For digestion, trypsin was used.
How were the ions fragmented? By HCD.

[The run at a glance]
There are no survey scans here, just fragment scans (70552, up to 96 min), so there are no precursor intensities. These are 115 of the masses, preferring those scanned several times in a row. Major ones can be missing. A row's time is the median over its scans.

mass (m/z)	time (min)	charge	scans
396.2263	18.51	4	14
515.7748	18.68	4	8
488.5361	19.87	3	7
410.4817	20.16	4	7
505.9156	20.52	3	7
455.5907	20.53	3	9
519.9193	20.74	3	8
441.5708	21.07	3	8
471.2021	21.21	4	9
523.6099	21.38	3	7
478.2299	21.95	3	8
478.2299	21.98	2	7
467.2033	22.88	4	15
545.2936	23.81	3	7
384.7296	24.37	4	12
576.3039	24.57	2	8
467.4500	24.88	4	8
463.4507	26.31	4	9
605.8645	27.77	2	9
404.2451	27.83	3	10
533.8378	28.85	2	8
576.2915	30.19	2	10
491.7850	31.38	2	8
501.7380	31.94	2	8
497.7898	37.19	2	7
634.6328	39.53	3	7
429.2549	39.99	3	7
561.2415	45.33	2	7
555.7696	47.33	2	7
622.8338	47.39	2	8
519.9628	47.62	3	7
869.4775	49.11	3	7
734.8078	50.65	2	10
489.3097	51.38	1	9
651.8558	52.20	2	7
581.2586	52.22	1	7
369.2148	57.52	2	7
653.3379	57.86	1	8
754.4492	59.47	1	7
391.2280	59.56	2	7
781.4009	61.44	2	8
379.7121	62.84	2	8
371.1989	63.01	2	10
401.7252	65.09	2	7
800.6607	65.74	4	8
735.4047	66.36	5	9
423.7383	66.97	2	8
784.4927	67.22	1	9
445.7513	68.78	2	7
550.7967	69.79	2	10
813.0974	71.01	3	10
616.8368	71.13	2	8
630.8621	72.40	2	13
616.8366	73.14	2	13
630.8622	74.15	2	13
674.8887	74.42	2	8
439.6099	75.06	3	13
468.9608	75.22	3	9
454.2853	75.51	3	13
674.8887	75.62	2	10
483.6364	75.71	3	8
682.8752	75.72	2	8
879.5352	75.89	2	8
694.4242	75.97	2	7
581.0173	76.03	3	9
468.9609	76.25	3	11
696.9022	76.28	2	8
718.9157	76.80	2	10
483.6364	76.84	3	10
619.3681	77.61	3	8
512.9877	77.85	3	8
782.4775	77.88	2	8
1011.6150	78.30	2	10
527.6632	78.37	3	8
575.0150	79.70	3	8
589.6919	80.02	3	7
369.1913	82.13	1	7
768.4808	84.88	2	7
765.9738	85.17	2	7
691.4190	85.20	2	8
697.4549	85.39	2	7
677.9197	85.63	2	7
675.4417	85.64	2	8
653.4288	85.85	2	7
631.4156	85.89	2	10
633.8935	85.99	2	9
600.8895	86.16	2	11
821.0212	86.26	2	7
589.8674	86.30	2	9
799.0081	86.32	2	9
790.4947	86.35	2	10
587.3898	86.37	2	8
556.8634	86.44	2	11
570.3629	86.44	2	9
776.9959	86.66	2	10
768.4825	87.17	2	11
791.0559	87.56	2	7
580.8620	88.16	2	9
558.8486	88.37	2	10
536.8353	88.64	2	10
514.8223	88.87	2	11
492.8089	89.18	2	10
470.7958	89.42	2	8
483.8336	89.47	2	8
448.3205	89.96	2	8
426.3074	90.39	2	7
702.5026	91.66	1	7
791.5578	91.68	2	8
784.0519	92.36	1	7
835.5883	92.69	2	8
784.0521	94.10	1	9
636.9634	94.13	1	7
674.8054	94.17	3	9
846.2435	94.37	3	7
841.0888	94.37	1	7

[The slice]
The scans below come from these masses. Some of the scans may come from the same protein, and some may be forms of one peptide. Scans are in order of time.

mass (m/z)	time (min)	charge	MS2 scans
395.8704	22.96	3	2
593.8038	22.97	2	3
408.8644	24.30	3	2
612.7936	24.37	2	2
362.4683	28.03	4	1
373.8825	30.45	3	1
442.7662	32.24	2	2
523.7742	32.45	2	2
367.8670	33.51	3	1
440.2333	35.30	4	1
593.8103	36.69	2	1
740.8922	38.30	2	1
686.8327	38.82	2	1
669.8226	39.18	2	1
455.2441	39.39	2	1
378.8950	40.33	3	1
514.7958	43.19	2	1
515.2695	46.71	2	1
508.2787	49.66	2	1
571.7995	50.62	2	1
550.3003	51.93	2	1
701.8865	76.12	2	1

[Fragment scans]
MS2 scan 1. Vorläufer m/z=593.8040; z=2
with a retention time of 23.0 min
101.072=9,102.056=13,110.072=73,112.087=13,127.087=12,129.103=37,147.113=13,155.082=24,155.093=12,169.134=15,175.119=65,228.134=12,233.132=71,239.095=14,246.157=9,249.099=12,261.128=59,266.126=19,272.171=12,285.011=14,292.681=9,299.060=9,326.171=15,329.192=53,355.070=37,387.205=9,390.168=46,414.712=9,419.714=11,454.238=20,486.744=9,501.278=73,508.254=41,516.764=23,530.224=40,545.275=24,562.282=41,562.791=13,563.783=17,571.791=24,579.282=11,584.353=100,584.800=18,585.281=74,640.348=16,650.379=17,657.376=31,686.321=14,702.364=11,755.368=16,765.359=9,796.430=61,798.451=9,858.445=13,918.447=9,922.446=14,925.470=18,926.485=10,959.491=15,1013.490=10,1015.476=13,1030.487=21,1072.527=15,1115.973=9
Ion assignments: y1+ = 175.12 | y2+ = 246.16 | y5+ = 501.28 | y6+ = 657.38 | y6++ = 329.19 | y9++ = 516.76 | y10++ = 545.28 | b2+ = 155.08 | b5+ = 530.22 | b6+ = 686.32 | y4-NH3+ = 387.21 | y6-NH3+ = 640.35 | y7-NH3+ = 755.37 | y8-NH3+ = 918.45 | y9-NH3++ = 508.25 | y10-NH3+ = 1072.53 | b7-H2O+ = 765.36 | a2+ = 127.09 | precursor-H2O++ = 584.80 | precursor-NH3++ = 585.28 | immonium R-NH3 = 112.09
Top candidate: PGPYDRPGTAR (85%) or anything else (15%)
From: Heterogeneous nuclear ribonucleoprotein F (HNRNPF, P52597)

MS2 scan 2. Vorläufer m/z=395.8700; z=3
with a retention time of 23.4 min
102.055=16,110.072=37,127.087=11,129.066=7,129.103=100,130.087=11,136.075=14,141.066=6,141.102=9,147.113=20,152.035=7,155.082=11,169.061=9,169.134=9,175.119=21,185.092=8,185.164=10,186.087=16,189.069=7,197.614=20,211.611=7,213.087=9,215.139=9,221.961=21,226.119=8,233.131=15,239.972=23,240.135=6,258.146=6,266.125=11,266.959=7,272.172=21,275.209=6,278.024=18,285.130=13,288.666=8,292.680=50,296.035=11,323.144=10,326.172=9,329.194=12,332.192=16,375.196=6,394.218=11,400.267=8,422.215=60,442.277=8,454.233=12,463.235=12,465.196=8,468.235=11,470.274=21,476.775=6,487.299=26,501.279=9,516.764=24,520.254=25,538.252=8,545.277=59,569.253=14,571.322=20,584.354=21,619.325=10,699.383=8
Ion assignments: y1+ = 175.12 | y2+ = 272.17 | y3+ = 400.27 | y4+ = 487.30 | y5+ = 584.35 | y5++ = 292.68 | y6+ = 699.38 | y4-NH3+ = 470.27 | y8-H2O++ = 454.23 | b3-CH4SO+ = 326.17 | b5-CH4SO+ = 538.25 | a2+ = 233.13 | immonium E = 102.06
Top candidate: M[Oxidation]IEPDPSKPR (99%)

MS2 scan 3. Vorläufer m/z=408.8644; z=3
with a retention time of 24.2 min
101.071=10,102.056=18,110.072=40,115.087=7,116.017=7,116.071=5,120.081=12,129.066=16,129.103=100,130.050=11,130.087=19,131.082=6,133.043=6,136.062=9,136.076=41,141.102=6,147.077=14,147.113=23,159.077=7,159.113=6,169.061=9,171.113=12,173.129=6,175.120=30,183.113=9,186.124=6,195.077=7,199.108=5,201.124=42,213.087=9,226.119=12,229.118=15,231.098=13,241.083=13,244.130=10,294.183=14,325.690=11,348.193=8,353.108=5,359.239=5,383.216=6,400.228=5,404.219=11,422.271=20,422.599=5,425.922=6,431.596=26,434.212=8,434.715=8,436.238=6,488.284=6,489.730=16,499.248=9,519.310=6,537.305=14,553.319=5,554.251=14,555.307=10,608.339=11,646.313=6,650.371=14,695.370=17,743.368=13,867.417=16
Ion assignments: y1+ = 147.11 | y2+ = 294.18 | y3+ = 422.27 | y4+ = 537.31 | y5+ = 608.34 | y6+ = 695.37 | y6++ = 348.19 | y8+ = 867.42 | y8++ = 434.21 | b2+ = 229.12 | y1-H2O+ = 129.10 | y1-NH3+ = 130.09 | y9-H2O++ = 489.73 | y10-H2O++ = 554.25 | a2+ = 201.12 | immonium E = 102.06 | immonium F = 120.08 | y8++ M+1 = 434.72
Top candidate: VEEGDSADKFK (99%)

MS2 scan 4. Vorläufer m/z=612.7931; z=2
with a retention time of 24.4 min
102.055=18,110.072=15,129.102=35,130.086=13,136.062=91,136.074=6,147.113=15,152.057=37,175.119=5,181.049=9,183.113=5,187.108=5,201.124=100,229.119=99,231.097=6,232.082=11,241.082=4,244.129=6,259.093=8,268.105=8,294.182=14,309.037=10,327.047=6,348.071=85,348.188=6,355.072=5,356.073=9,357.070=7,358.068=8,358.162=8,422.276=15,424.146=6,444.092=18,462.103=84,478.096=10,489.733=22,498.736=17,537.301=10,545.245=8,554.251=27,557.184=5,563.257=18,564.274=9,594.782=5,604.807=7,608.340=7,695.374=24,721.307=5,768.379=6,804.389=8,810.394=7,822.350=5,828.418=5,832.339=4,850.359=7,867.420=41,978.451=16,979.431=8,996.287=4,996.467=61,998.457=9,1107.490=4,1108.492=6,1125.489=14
Same neutral mass as scan 3, at another charge and at about the same time. The peaks in common include scan 3's y1+, y2+, y3+, y4+, y5+, y6+, y6++ and y8+.
Ion assignments: y1+ = 147.11 | y2+ = 294.18 | y3+ = 422.28 | y4+ = 537.30 | y5+ = 608.34 | y6+ = 695.37 | y6++ = 348.19 | y7+ = 810.39 | y8+ = 867.42 | y9+ = 996.47 | y9++ = 498.74 | y10++ = 563.26 | b2+ = 229.12 | b3+ = 358.16 | y1-H2O+ = 129.10 | y1-NH3+ = 130.09 | y9-H2O+ = 978.45 | y9-NH3+ = 979.43 | y9-H2O++ = 489.73 | y10-H2O+ = 1107.49 | y10-NH3+ = 1108.49 | y10-H2O++ = 554.25 | a2+ = 201.12 | int(EE-CO) = 231.10 | int(EE-H2O) = 241.08 | int(DK) = 244.13 | int(EE) = 259.09 | immonium E = 102.06
Top candidate: VEEGDSADKFK (99%)

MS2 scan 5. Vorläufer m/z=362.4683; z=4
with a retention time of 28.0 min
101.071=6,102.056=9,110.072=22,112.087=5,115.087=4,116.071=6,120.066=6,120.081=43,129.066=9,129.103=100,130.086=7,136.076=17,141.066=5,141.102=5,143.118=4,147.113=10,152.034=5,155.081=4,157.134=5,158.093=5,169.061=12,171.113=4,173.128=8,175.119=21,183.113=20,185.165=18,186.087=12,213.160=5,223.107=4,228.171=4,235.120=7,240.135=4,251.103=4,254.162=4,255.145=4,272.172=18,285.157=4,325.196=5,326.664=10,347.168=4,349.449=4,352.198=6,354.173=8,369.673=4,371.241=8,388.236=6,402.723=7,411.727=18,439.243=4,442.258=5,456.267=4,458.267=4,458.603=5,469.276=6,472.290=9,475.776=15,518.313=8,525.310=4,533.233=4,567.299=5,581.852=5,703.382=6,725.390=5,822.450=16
Ion assignments: y1+ = 120.07 | y2++ = 129.07 | y7+ = 725.39 | y8+ = 822.45 | y8++ = 411.73 | y9++ = 475.78 | y10++ = 525.31 | y11++ = 581.85 | y11+++ = 388.24 | b2+ = 186.09 | b3+ = 285.16 | y1-H2O+ = 102.06 | y8-H2O++ = 402.72 | b2-NH3+ = 169.06 | a2+ = 158.09 | int(PGSVK) = 469.28 | immonium Q = 101.07 | immonium H = 110.07
Top candidate: GQVLVKPGSVKPHT (99%)

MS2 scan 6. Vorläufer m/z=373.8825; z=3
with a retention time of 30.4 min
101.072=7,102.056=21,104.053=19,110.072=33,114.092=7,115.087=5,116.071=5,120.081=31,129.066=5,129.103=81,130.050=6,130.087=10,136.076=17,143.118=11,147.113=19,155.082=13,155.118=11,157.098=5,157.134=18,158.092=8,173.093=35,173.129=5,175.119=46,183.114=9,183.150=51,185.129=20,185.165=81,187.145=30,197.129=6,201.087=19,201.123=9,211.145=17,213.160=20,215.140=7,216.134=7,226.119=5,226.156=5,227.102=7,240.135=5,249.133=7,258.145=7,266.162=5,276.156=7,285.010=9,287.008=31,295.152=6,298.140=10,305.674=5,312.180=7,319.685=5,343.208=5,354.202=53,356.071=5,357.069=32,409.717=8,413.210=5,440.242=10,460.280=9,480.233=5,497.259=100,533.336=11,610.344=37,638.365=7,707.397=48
Ion assignments: y1+ = 175.12 | y2+ = 312.18 | y4+ = 440.24 | y5+ = 497.26 | y5++ = 249.13 | y6+ = 610.34 | y6++ = 305.67 | y7+ = 707.40 | y7++ = 354.20 | b2+ = 213.16 | y1-NH3+ = 158.09 | y2-NH3+ = 295.15 | y5-NH3+ = 480.23 | y8-H2O++ = 409.72 | a2+ = 185.17 | int(GA-CO) = 101.07 | int(GA) = 129.07 | int(IA-CO) = 157.13 | int(AE-CO) = 173.09 | int(PL-CO) = 183.15 | int(IA) = 185.13 | int(AE) = 201.09 | int(PL) = 211.15 | int(EP) = 227.10 | int(AEP) = 298.14 | immonium E = 102.06 | immonium H = 110.07
Top candidate: VIAEPLGGAHR (99%)

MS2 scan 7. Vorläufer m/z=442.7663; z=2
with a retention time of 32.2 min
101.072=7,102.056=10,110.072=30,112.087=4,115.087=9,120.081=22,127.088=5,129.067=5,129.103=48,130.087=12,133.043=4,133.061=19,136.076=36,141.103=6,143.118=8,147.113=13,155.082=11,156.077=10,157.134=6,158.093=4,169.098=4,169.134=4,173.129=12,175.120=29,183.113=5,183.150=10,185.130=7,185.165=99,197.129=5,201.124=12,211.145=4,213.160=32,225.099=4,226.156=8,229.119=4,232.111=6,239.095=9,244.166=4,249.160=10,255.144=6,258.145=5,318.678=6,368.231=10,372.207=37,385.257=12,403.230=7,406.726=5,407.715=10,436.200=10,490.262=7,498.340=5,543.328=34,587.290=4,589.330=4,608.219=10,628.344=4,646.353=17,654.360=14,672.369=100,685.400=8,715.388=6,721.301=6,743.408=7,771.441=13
Ion assignments: y1+ = 175.12 | y3+ = 385.26 | y5+ = 543.33 | y6+ = 672.37 | y7+ = 771.44 | b2+ = 213.16 | y1-NH3+ = 158.09 | y3-NH3+ = 368.23 | y6-H2O+ = 654.36 | a2+ = 185.17 | immonium E = 102.06 | immonium R-NH3 = 112.09
Top candidate: LVEGTPIR (99%)

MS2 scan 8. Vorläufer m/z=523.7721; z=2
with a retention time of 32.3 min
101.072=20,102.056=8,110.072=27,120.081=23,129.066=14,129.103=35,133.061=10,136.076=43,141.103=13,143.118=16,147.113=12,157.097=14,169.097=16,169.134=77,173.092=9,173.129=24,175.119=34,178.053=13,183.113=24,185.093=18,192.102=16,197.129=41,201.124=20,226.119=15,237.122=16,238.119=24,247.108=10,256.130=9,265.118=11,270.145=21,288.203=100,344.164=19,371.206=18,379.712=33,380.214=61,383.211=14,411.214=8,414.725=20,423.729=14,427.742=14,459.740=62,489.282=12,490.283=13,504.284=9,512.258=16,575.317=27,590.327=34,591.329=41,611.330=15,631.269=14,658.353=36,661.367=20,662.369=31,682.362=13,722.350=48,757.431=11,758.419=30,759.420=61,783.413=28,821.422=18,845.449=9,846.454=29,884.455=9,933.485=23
Ion assignments: y1+ = 175.12 | y2+ = 288.20 | y4+ = 504.28 | y5+ = 575.32 | y6+ = 722.35 | y7+ = 821.42 | y7++ = 411.21 | y8++ = 459.74 | b2+ = 129.07 | b3+ = 226.12 | y6-CH4SO+ = 658.35 | y8-CH4SO++ = 427.74 | a2+ = 101.07 | int(PVM[Oxidation]) = 344.16
Top candidate: GAPVM[Oxidation]ATDLR (99%)
Likely co-fragmented peptide: LSSPATLNSR/2 at m/z 523.29, with b2+ = 201.12 | y4+ = 489.28 | y5+ = 590.33 | y6+ = 661.37 | y7+ = 758.42 | y8+ = 845.45

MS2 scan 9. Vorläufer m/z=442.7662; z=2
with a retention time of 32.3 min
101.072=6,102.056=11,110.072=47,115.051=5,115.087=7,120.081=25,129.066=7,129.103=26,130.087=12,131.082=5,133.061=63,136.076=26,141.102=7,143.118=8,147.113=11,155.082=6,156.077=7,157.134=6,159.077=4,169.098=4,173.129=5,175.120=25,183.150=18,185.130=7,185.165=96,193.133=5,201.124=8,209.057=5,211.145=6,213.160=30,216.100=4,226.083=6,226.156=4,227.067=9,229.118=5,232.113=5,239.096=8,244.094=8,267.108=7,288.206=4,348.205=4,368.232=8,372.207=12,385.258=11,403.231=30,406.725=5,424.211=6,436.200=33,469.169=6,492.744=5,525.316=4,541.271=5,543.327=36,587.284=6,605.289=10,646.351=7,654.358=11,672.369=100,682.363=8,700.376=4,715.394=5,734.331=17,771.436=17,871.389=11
The same precursor as scan 7 and at about the same time. Recurring here: scan 7's b2+, y1+, y3+, y5+, y6+ and y7+.
Ion assignments: y1+ = 175.12 | y2+ = 288.21 | y3+ = 385.26 | y5+ = 543.33 | y6+ = 672.37 | y7+ = 771.44 | b2+ = 213.16 | y3-NH3+ = 368.23 | y5-H2O+ = 525.32 | y6-H2O+ = 654.36 | a2+ = 185.17 | immonium E = 102.06
Top candidate: LVEGTPIR (99%)

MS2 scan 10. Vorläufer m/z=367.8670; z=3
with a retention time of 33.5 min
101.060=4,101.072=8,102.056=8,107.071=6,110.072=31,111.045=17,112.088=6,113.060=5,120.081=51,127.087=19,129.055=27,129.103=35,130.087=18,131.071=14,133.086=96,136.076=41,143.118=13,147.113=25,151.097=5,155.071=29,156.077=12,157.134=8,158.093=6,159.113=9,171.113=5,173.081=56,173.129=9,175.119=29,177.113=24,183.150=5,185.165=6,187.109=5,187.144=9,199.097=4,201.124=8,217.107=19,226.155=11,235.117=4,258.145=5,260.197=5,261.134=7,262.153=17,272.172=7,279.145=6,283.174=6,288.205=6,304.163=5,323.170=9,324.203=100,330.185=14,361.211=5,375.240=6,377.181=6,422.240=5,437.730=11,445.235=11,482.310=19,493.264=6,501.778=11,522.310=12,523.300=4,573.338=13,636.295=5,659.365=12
Ion assignments: y1+ = 175.12 | y3+ = 375.24 | y4+ = 522.31 | y5+ = 659.37 | y5++ = 330.19 | y7++ = 437.73 | y1-NH3+ = 158.09 | immonium Q = 101.07 | immonium H = 110.07 | immonium R-NH3 = 112.09 | immonium F = 120.08
Top candidate: GGLSQHFVTR (80%) or anything else (20%)

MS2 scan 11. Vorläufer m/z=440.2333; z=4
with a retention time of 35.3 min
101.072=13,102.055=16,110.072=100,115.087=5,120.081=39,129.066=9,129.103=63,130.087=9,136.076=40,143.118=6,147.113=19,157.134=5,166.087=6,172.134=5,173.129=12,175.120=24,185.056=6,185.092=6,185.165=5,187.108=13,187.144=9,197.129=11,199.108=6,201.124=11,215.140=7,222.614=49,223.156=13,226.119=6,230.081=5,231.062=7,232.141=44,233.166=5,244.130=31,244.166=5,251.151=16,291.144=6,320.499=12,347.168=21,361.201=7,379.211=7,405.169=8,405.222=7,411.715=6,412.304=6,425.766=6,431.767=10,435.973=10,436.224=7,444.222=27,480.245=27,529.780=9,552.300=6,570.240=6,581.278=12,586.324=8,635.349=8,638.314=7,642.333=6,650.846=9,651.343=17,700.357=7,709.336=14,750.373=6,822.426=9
Ion assignments: y1+ = 175.12 | y2+ = 232.14 | y3+ = 347.17 | y4+ = 444.22 | y4++ = 222.61 | y5+ = 581.28 | y5++ = 291.14 | y6+ = 709.34 | y7+ = 822.43 | y7++ = 411.72 | y8++ = 480.25 | y8+++ = 320.50 | y9++ = 529.78 | y10++ = 586.32 | y11++ = 650.85 | b2+ = 244.13 | b6+ = 700.36 | y11-NH3++ = 642.33 | b2-H2O+ = 226.12 | b5-NH3+ = 570.24 | precursor-NH3++++ = 435.97 | int(HL-CO) = 223.16 | int(DD) = 231.06 | int(HL) = 251.15 | int(HLQ) = 379.21 | immonium Q = 101.07 | immonium E = 102.06 | immonium H = 110.07 | precursor-NH3++++ M+1 = 436.22
Top candidate: KDDVELVHLQHPDGR (99%)

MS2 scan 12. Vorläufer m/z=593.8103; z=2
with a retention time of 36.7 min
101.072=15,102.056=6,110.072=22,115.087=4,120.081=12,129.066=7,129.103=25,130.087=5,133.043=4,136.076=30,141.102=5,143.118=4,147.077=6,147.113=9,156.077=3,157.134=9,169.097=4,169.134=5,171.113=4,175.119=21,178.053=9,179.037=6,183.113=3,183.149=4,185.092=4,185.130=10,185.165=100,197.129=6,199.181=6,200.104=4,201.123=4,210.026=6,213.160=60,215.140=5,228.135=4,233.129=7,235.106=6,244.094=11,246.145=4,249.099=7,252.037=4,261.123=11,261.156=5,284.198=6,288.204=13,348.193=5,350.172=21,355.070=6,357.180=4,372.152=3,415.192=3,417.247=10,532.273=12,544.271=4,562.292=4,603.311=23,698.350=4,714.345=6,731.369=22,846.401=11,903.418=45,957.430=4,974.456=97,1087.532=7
Ion assignments: y1+ = 175.12 | y2+ = 288.20 | y3+ = 417.25 | y4+ = 532.27 | y5+ = 603.31 | y6+ = 731.37 | y7+ = 846.40 | y8+ = 903.42 | y9+ = 974.46 | y10+ = 1087.53 | y10++ = 544.27 | b2+ = 213.16 | b3+ = 284.20 | y6-NH3+ = 714.35 | y6-H2O++ = 357.18 | y7-NH3++ = 415.19 | y9-NH3+ = 957.43 | a2+ = 185.17 | int(AG) = 129.07 | int(LA-CO) = 157.13 | int(LA) = 185.13 | int(QA) = 200.10 | int(DQ) = 244.09 | int(AGDQ) = 372.15 | immonium Q = 101.07 | immonium E = 102.06
Top candidate: VLAGDQADELR (99%)

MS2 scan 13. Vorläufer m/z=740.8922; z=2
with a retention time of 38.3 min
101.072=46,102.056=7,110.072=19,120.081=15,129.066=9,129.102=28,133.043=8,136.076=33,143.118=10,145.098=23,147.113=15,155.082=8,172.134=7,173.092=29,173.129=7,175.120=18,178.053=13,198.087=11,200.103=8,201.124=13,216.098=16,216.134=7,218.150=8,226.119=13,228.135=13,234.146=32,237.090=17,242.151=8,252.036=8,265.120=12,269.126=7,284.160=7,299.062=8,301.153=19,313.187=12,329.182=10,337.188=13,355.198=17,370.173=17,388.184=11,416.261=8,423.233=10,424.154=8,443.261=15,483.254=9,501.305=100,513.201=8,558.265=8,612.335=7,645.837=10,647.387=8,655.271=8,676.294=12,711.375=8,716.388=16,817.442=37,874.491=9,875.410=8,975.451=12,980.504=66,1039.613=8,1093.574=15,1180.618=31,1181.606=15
Ion assignments: y1+ = 147.11 | y2+ = 234.15 | y5+ = 501.31 | y7+ = 716.39 | y8+ = 817.44 | y9+ = 980.50 | y11+ = 1180.62 | b2+ = 173.09 | b3+ = 301.15 | b4+ = 388.18 | y1-H2O+ = 129.10 | y2-H2O+ = 216.13 | y6-NH3+ = 612.34 | y12-H2O++ = 645.84 | b2-H2O+ = 155.08 | b4-H2O+ = 370.17 | b5-H2O+ = 483.25 | a2+ = 145.10 | int(SL-CO) = 173.13 | int(QS-H2O) = 198.09 | int(AQ) = 200.10 | int(SL) = 201.12 | int(QS) = 216.10 | int(QP) = 226.12 | int(YT) = 265.12 | int(QSL) = 329.18 | int(PGIS) = 355.20 | immonium Q = 101.07 | immonium Y = 136.08
Top candidate: TAQSLYTSQPGISK (99%)

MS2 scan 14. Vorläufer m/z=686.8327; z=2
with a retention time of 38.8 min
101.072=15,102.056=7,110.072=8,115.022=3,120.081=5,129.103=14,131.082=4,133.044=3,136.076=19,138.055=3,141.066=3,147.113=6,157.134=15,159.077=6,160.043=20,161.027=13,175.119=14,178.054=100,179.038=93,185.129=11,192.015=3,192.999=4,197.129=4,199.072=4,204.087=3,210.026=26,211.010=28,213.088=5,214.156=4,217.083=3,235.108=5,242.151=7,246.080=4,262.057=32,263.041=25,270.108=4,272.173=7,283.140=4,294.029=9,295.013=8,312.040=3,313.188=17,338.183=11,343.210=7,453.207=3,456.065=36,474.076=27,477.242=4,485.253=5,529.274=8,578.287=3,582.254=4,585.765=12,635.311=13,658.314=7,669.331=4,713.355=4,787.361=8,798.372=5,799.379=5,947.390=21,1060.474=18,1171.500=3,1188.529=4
Ion assignments: y1+ = 175.12 | y2+ = 272.17 | y3+ = 343.21 | y5+ = 529.27 | y6+ = 658.31 | y7+ = 787.36 | y8+ = 947.39 | y9+ = 1060.47 | y10+ = 1188.53 | b2+ = 185.13 | b3+ = 313.19 | y10-NH3+ = 1171.50 | y10-H2O++ = 585.77 | a2+ = 157.13 | immonium Q = 101.07 | immonium E = 102.06 | immonium C(cam) = 133.04
Top candidate: AIQLC[Carbamidomethyl]EEGEAPR (99%)

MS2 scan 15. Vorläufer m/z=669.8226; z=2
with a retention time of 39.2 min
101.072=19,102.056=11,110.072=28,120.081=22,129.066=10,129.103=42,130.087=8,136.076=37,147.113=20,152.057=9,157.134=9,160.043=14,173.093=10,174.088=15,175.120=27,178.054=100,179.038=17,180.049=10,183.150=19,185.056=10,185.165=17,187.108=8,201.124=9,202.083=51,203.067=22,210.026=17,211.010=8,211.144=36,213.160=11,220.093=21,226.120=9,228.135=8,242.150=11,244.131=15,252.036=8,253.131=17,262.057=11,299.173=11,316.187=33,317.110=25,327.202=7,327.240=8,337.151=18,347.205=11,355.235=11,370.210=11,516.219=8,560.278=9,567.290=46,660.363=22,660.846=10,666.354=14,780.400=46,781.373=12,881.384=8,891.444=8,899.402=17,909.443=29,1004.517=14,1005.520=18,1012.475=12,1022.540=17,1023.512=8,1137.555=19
Ion assignments: y1+ = 175.12 | y3+ = 347.21 | y5+ = 567.29 | y6+ = 666.35 | y7+ = 780.40 | y8+ = 909.44 | y10+ = 1137.56 | b2+ = 202.08 | b3+ = 317.11 | y9-H2O+ = 1004.52 | y10-H2O++ = 560.28 | b2-NH3+ = 185.06 | a2+ = 174.09 | immonium E = 102.06 | immonium Y = 136.08
Top candidate: NSDLENVGYTAR (99%)

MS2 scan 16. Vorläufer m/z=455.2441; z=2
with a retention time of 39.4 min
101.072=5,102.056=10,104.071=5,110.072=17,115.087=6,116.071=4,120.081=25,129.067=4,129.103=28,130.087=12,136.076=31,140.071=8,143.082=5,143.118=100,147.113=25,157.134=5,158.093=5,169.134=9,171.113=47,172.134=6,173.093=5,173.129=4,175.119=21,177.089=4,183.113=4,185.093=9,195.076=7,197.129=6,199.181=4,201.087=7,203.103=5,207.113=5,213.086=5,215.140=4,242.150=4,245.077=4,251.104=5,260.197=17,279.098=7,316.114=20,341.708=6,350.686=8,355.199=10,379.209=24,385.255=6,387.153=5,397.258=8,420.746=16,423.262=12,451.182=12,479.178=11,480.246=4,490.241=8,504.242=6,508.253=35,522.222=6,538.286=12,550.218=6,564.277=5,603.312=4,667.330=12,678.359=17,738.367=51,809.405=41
Ion assignments: y1+ = 147.11 | y2+ = 260.20 | y3+ = 423.26 | y4+ = 538.29 | y5+ = 667.33 | y6+ = 738.37 | y7+ = 809.41 | b2+ = 171.11 | b3+ = 242.15 | y1-H2O+ = 129.10 | y1-NH3+ = 130.09 | a2+ = 143.12 | int(AA-CO) = 115.09 | int(AA) = 143.08 | int(AE-CO) = 173.09 | int(AE) = 201.09 | int(ED) = 245.08 | int(DY-CO) = 251.10 | int(DY) = 279.10 | int(AED) = 316.11 | int(AAED) = 387.15 | int(AEDY) = 479.18 | immonium E = 102.06 | immonium Y = 136.08
Top candidate: VAAEDYLK isolated at M+1 (99%)

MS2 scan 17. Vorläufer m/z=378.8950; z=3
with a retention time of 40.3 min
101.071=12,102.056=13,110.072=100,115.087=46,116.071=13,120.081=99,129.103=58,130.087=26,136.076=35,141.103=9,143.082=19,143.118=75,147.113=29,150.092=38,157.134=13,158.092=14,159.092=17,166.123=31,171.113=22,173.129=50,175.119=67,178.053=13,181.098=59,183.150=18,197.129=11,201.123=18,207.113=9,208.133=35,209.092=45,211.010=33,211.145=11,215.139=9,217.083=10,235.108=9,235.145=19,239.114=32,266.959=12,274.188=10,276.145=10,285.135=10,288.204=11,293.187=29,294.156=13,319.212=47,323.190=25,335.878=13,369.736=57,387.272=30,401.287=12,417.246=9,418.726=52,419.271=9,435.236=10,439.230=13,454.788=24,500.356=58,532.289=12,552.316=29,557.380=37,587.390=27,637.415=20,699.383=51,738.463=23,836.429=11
Ion assignments: y1+ = 175.12 | y2+ = 274.19 | y3+ = 387.27 | y4+ = 500.36 | y5+ = 637.42 | y5++ = 319.21 | y6+ = 738.46 | y6++ = 369.74 | y7++ = 419.27 | y8++ = 454.79 | y9+++ = 335.88 | y1-NH3+ = 158.09 | b2-H2O+ = 209.09 | a1+ = 102.06 | immonium H = 110.07
Top candidate: EPAVTHILVR (99%)

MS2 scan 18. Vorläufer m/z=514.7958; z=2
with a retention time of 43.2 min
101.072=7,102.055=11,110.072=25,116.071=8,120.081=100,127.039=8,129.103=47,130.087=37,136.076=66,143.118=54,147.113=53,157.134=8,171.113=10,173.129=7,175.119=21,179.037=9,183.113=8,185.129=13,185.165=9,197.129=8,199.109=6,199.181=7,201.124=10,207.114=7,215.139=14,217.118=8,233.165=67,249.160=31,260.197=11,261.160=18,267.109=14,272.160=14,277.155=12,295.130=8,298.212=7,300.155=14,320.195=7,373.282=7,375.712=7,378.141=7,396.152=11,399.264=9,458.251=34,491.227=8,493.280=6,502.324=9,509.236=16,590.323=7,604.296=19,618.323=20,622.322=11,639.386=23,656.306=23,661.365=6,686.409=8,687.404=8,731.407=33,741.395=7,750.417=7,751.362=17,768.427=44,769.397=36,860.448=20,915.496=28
Ion assignments: y1+ = 147.11 | y2+ = 260.20 | y3+ = 373.28 | y4+ = 502.32 | y5+ = 639.39 | y5++ = 320.20 | y6+ = 768.43 | y7+ = 915.50 | y7++ = 458.25 | b2+ = 261.16 | b5+ = 656.31 | b6+ = 769.40 | y1-H2O+ = 129.10 | y1-NH3+ = 130.09 | y6-H2O+ = 750.42 | y6-H2O++ = 375.71 | a2+ = 233.17 | a6+ = 741.40 | int(EH) = 267.11 | int(EHE-H2O) = 378.14 | int(EHE) = 396.15 | int(HELI) = 493.28 | int(EHEL) = 509.24 | immonium E = 102.06 | immonium H = 110.07 | immonium F = 120.08
Top candidate: LFEHELIK (99%)

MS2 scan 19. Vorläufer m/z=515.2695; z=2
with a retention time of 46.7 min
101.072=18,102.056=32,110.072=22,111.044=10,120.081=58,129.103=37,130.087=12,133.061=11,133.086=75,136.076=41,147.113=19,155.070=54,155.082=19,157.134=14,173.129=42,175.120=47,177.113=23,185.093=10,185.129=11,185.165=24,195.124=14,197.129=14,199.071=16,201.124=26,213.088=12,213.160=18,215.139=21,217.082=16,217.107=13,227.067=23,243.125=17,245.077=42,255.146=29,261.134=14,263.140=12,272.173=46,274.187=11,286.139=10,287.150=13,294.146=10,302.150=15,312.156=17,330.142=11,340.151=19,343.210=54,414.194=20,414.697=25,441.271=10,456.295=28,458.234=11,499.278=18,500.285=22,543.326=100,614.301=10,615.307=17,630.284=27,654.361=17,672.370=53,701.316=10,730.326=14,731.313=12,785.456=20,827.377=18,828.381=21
Ion assignments: y1+ = 175.12 | y2+ = 272.17 | y3+ = 343.21 | y4+ = 456.30 | y5+ = 543.33 | y6+ = 672.37 | y7+ = 785.46 | b2+ = 245.08 | y2-NH3+ = 255.15 | y6-H2O+ = 654.36 | b2-H2O+ = 227.07 | b3-H2O+ = 340.15 | a1+ = 102.06 | a2+ = 217.08
Top candidate: EDLESLAPR (99%)

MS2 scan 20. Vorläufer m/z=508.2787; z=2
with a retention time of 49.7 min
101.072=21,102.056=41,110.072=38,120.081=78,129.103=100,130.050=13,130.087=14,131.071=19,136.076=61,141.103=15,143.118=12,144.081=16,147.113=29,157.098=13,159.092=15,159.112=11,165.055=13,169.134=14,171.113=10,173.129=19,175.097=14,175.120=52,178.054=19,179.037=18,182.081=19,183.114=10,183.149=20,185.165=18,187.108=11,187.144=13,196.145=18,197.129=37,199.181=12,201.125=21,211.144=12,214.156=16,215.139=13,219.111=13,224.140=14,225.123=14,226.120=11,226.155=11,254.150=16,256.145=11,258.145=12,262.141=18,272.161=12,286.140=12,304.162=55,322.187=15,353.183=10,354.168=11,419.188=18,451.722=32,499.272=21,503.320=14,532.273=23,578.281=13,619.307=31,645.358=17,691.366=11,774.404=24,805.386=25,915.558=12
Ion assignments: y1+ = 175.12 | y2+ = 304.16 | y3+ = 419.19 | y4+ = 532.27 | y5+ = 645.36 | y6+ = 774.40 | b2-H2O+ = 224.14 | b2-NH3+ = 225.12 | b3-H2O+ = 353.18 | b3-NH3+ = 354.17 | a1+ = 101.07 | a2+ = 214.16 | precursor-H2O++ = 499.27 | immonium E = 102.06
Top candidate: QLELLDER (99%)

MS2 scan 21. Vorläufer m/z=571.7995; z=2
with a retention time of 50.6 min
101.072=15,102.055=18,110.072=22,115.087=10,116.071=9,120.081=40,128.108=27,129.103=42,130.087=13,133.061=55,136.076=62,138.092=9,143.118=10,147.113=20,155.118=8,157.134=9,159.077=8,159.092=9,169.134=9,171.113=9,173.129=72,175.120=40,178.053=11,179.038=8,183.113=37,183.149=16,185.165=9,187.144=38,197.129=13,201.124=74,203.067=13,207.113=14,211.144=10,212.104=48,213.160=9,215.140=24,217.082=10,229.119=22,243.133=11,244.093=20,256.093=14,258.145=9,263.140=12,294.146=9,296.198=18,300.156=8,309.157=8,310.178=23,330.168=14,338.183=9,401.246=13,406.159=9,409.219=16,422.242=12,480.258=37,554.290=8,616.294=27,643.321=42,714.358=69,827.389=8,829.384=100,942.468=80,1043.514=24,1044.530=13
Ion assignments: y1+ = 175.12 | y2+ = 338.18 | y3+ = 409.22 | y4+ = 480.26 | y5+ = 643.32 | y6+ = 714.36 | y7+ = 829.38 | y8+ = 942.47 | y9+ = 1043.51 | b2+ = 201.12 | b2-H2O+ = 183.11 | b3-H2O+ = 296.20 | a2+ = 173.13 | int(TL-CO) = 187.14 | int(TL-H2O) = 197.13 | int(TL) = 215.14 | int(LD) = 229.12 | int(LDA) = 300.16 | int(TLD) = 330.17 | immonium Y = 136.08
Top candidate: VTLDAYAAYR (99%)

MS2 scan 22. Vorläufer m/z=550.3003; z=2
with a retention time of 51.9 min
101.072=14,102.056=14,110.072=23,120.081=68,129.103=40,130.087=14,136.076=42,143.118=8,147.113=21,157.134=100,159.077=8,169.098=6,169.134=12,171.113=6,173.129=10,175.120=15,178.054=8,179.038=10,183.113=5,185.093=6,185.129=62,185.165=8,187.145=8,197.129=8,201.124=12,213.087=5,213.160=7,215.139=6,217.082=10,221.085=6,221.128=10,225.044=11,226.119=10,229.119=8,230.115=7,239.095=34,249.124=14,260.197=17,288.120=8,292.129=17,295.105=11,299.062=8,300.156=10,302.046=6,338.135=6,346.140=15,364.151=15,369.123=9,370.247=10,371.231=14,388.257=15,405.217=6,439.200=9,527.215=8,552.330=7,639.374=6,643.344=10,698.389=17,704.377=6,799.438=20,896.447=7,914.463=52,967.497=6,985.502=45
Ion assignments: y1+ = 147.11 | y2+ = 260.20 | y3+ = 388.26 | y5+ = 698.39 | y6+ = 799.44 | y7+ = 914.46 | y8+ = 985.50 | b2+ = 185.13 | b3+ = 300.16 | y1-H2O+ = 129.10 | y1-NH3+ = 130.09 | y3-H2O+ = 370.25 | y3-NH3+ = 371.23 | y7-H2O+ = 896.45 | y8-H2O+ = 967.50 | a2+ = 157.13 | int(DT) = 217.08 | int(TF-CO) = 221.13 | int(TF) = 249.12 | int(ADT) = 288.12 | int(YQ) = 292.13 | int(DTF-H2O) = 346.14 | int(DTF) = 364.15 | int(YQL) = 405.22 | int(FYQ) = 439.20 | int(DTFY) = 527.22 | immonium Q = 101.07 | immonium F = 120.08 | immonium Y = 136.08
Top candidate: IADTFYQLK isolated at M+1 (99%)

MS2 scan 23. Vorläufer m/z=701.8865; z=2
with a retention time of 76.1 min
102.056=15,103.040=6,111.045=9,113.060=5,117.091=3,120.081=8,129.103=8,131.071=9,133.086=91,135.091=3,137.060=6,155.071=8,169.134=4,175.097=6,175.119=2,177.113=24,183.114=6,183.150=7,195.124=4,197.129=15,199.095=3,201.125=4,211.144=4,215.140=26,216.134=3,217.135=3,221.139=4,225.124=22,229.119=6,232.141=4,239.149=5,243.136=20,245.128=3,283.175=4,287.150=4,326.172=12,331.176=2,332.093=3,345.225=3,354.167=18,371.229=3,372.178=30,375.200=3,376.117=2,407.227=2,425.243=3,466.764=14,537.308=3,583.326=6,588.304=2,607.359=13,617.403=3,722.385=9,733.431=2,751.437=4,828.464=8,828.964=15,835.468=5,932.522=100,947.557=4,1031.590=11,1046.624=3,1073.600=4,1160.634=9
Ion assignments: y1+ = 175.12 | y2+ = 232.14 | y3+ = 345.23 | y5+ = 607.36 | y6+ = 722.39 | y7+ = 835.47 | y8+ = 932.52 | y8++ = 466.76 | y9+ = 1031.59 | y10+ = 1160.63 | b2+ = 243.14 | b3+ = 372.18 | b2-H2O+ = 225.12 | b3-H2O+ = 354.17 | a1+ = 102.06 | a2+ = 215.14 | int(VP-CO) = 169.13 | int(PL-CO) = 183.15 | int(VP) = 197.13 | int(EV-CO) = 201.13 | int(PL) = 211.14 | int(EV) = 229.12 | int(EVP) = 326.17 | int(VPLD) = 425.24 | int(PLDYV) = 588.30
Top candidate: ELEVPLDYVLGR (99%)

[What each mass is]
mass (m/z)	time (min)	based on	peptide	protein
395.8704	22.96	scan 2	M[Oxidation]IEPDPSKPR	-
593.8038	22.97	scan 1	PGPYDRPGTAR	HNRNPF
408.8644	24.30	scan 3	VEEGDSADKFK	-
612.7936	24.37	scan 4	VEEGDSADKFK	-
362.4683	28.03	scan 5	GQVLVKPGSVKPHT	-
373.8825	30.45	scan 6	VIAEPLGGAHR	-
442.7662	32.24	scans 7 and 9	LVEGTPIR	-
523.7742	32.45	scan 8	GAPVM[Oxidation]ATDLR	-
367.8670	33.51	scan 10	GGLSQHFVTR (uncertain)	-
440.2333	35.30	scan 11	KDDVELVHLQHPDGR	-
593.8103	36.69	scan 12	VLAGDQADELR	-
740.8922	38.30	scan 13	TAQSLYTSQPGISK	-
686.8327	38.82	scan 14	AIQLC[Carbamidomethyl]EEGEAPR	-
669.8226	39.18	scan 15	NSDLENVGYTAR	-
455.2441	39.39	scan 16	VAAEDYLK isolated at M+1	-
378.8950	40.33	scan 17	EPAVTHILVR	-
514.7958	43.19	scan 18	LFEHELIK	-
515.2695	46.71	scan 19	EDLESLAPR	-
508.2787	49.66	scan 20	QLELLDER	-
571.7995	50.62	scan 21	VTLDAYAAYR	-
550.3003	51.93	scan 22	IADTFYQLK isolated at M+1	-
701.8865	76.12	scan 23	ELEVPLDYVLGR	-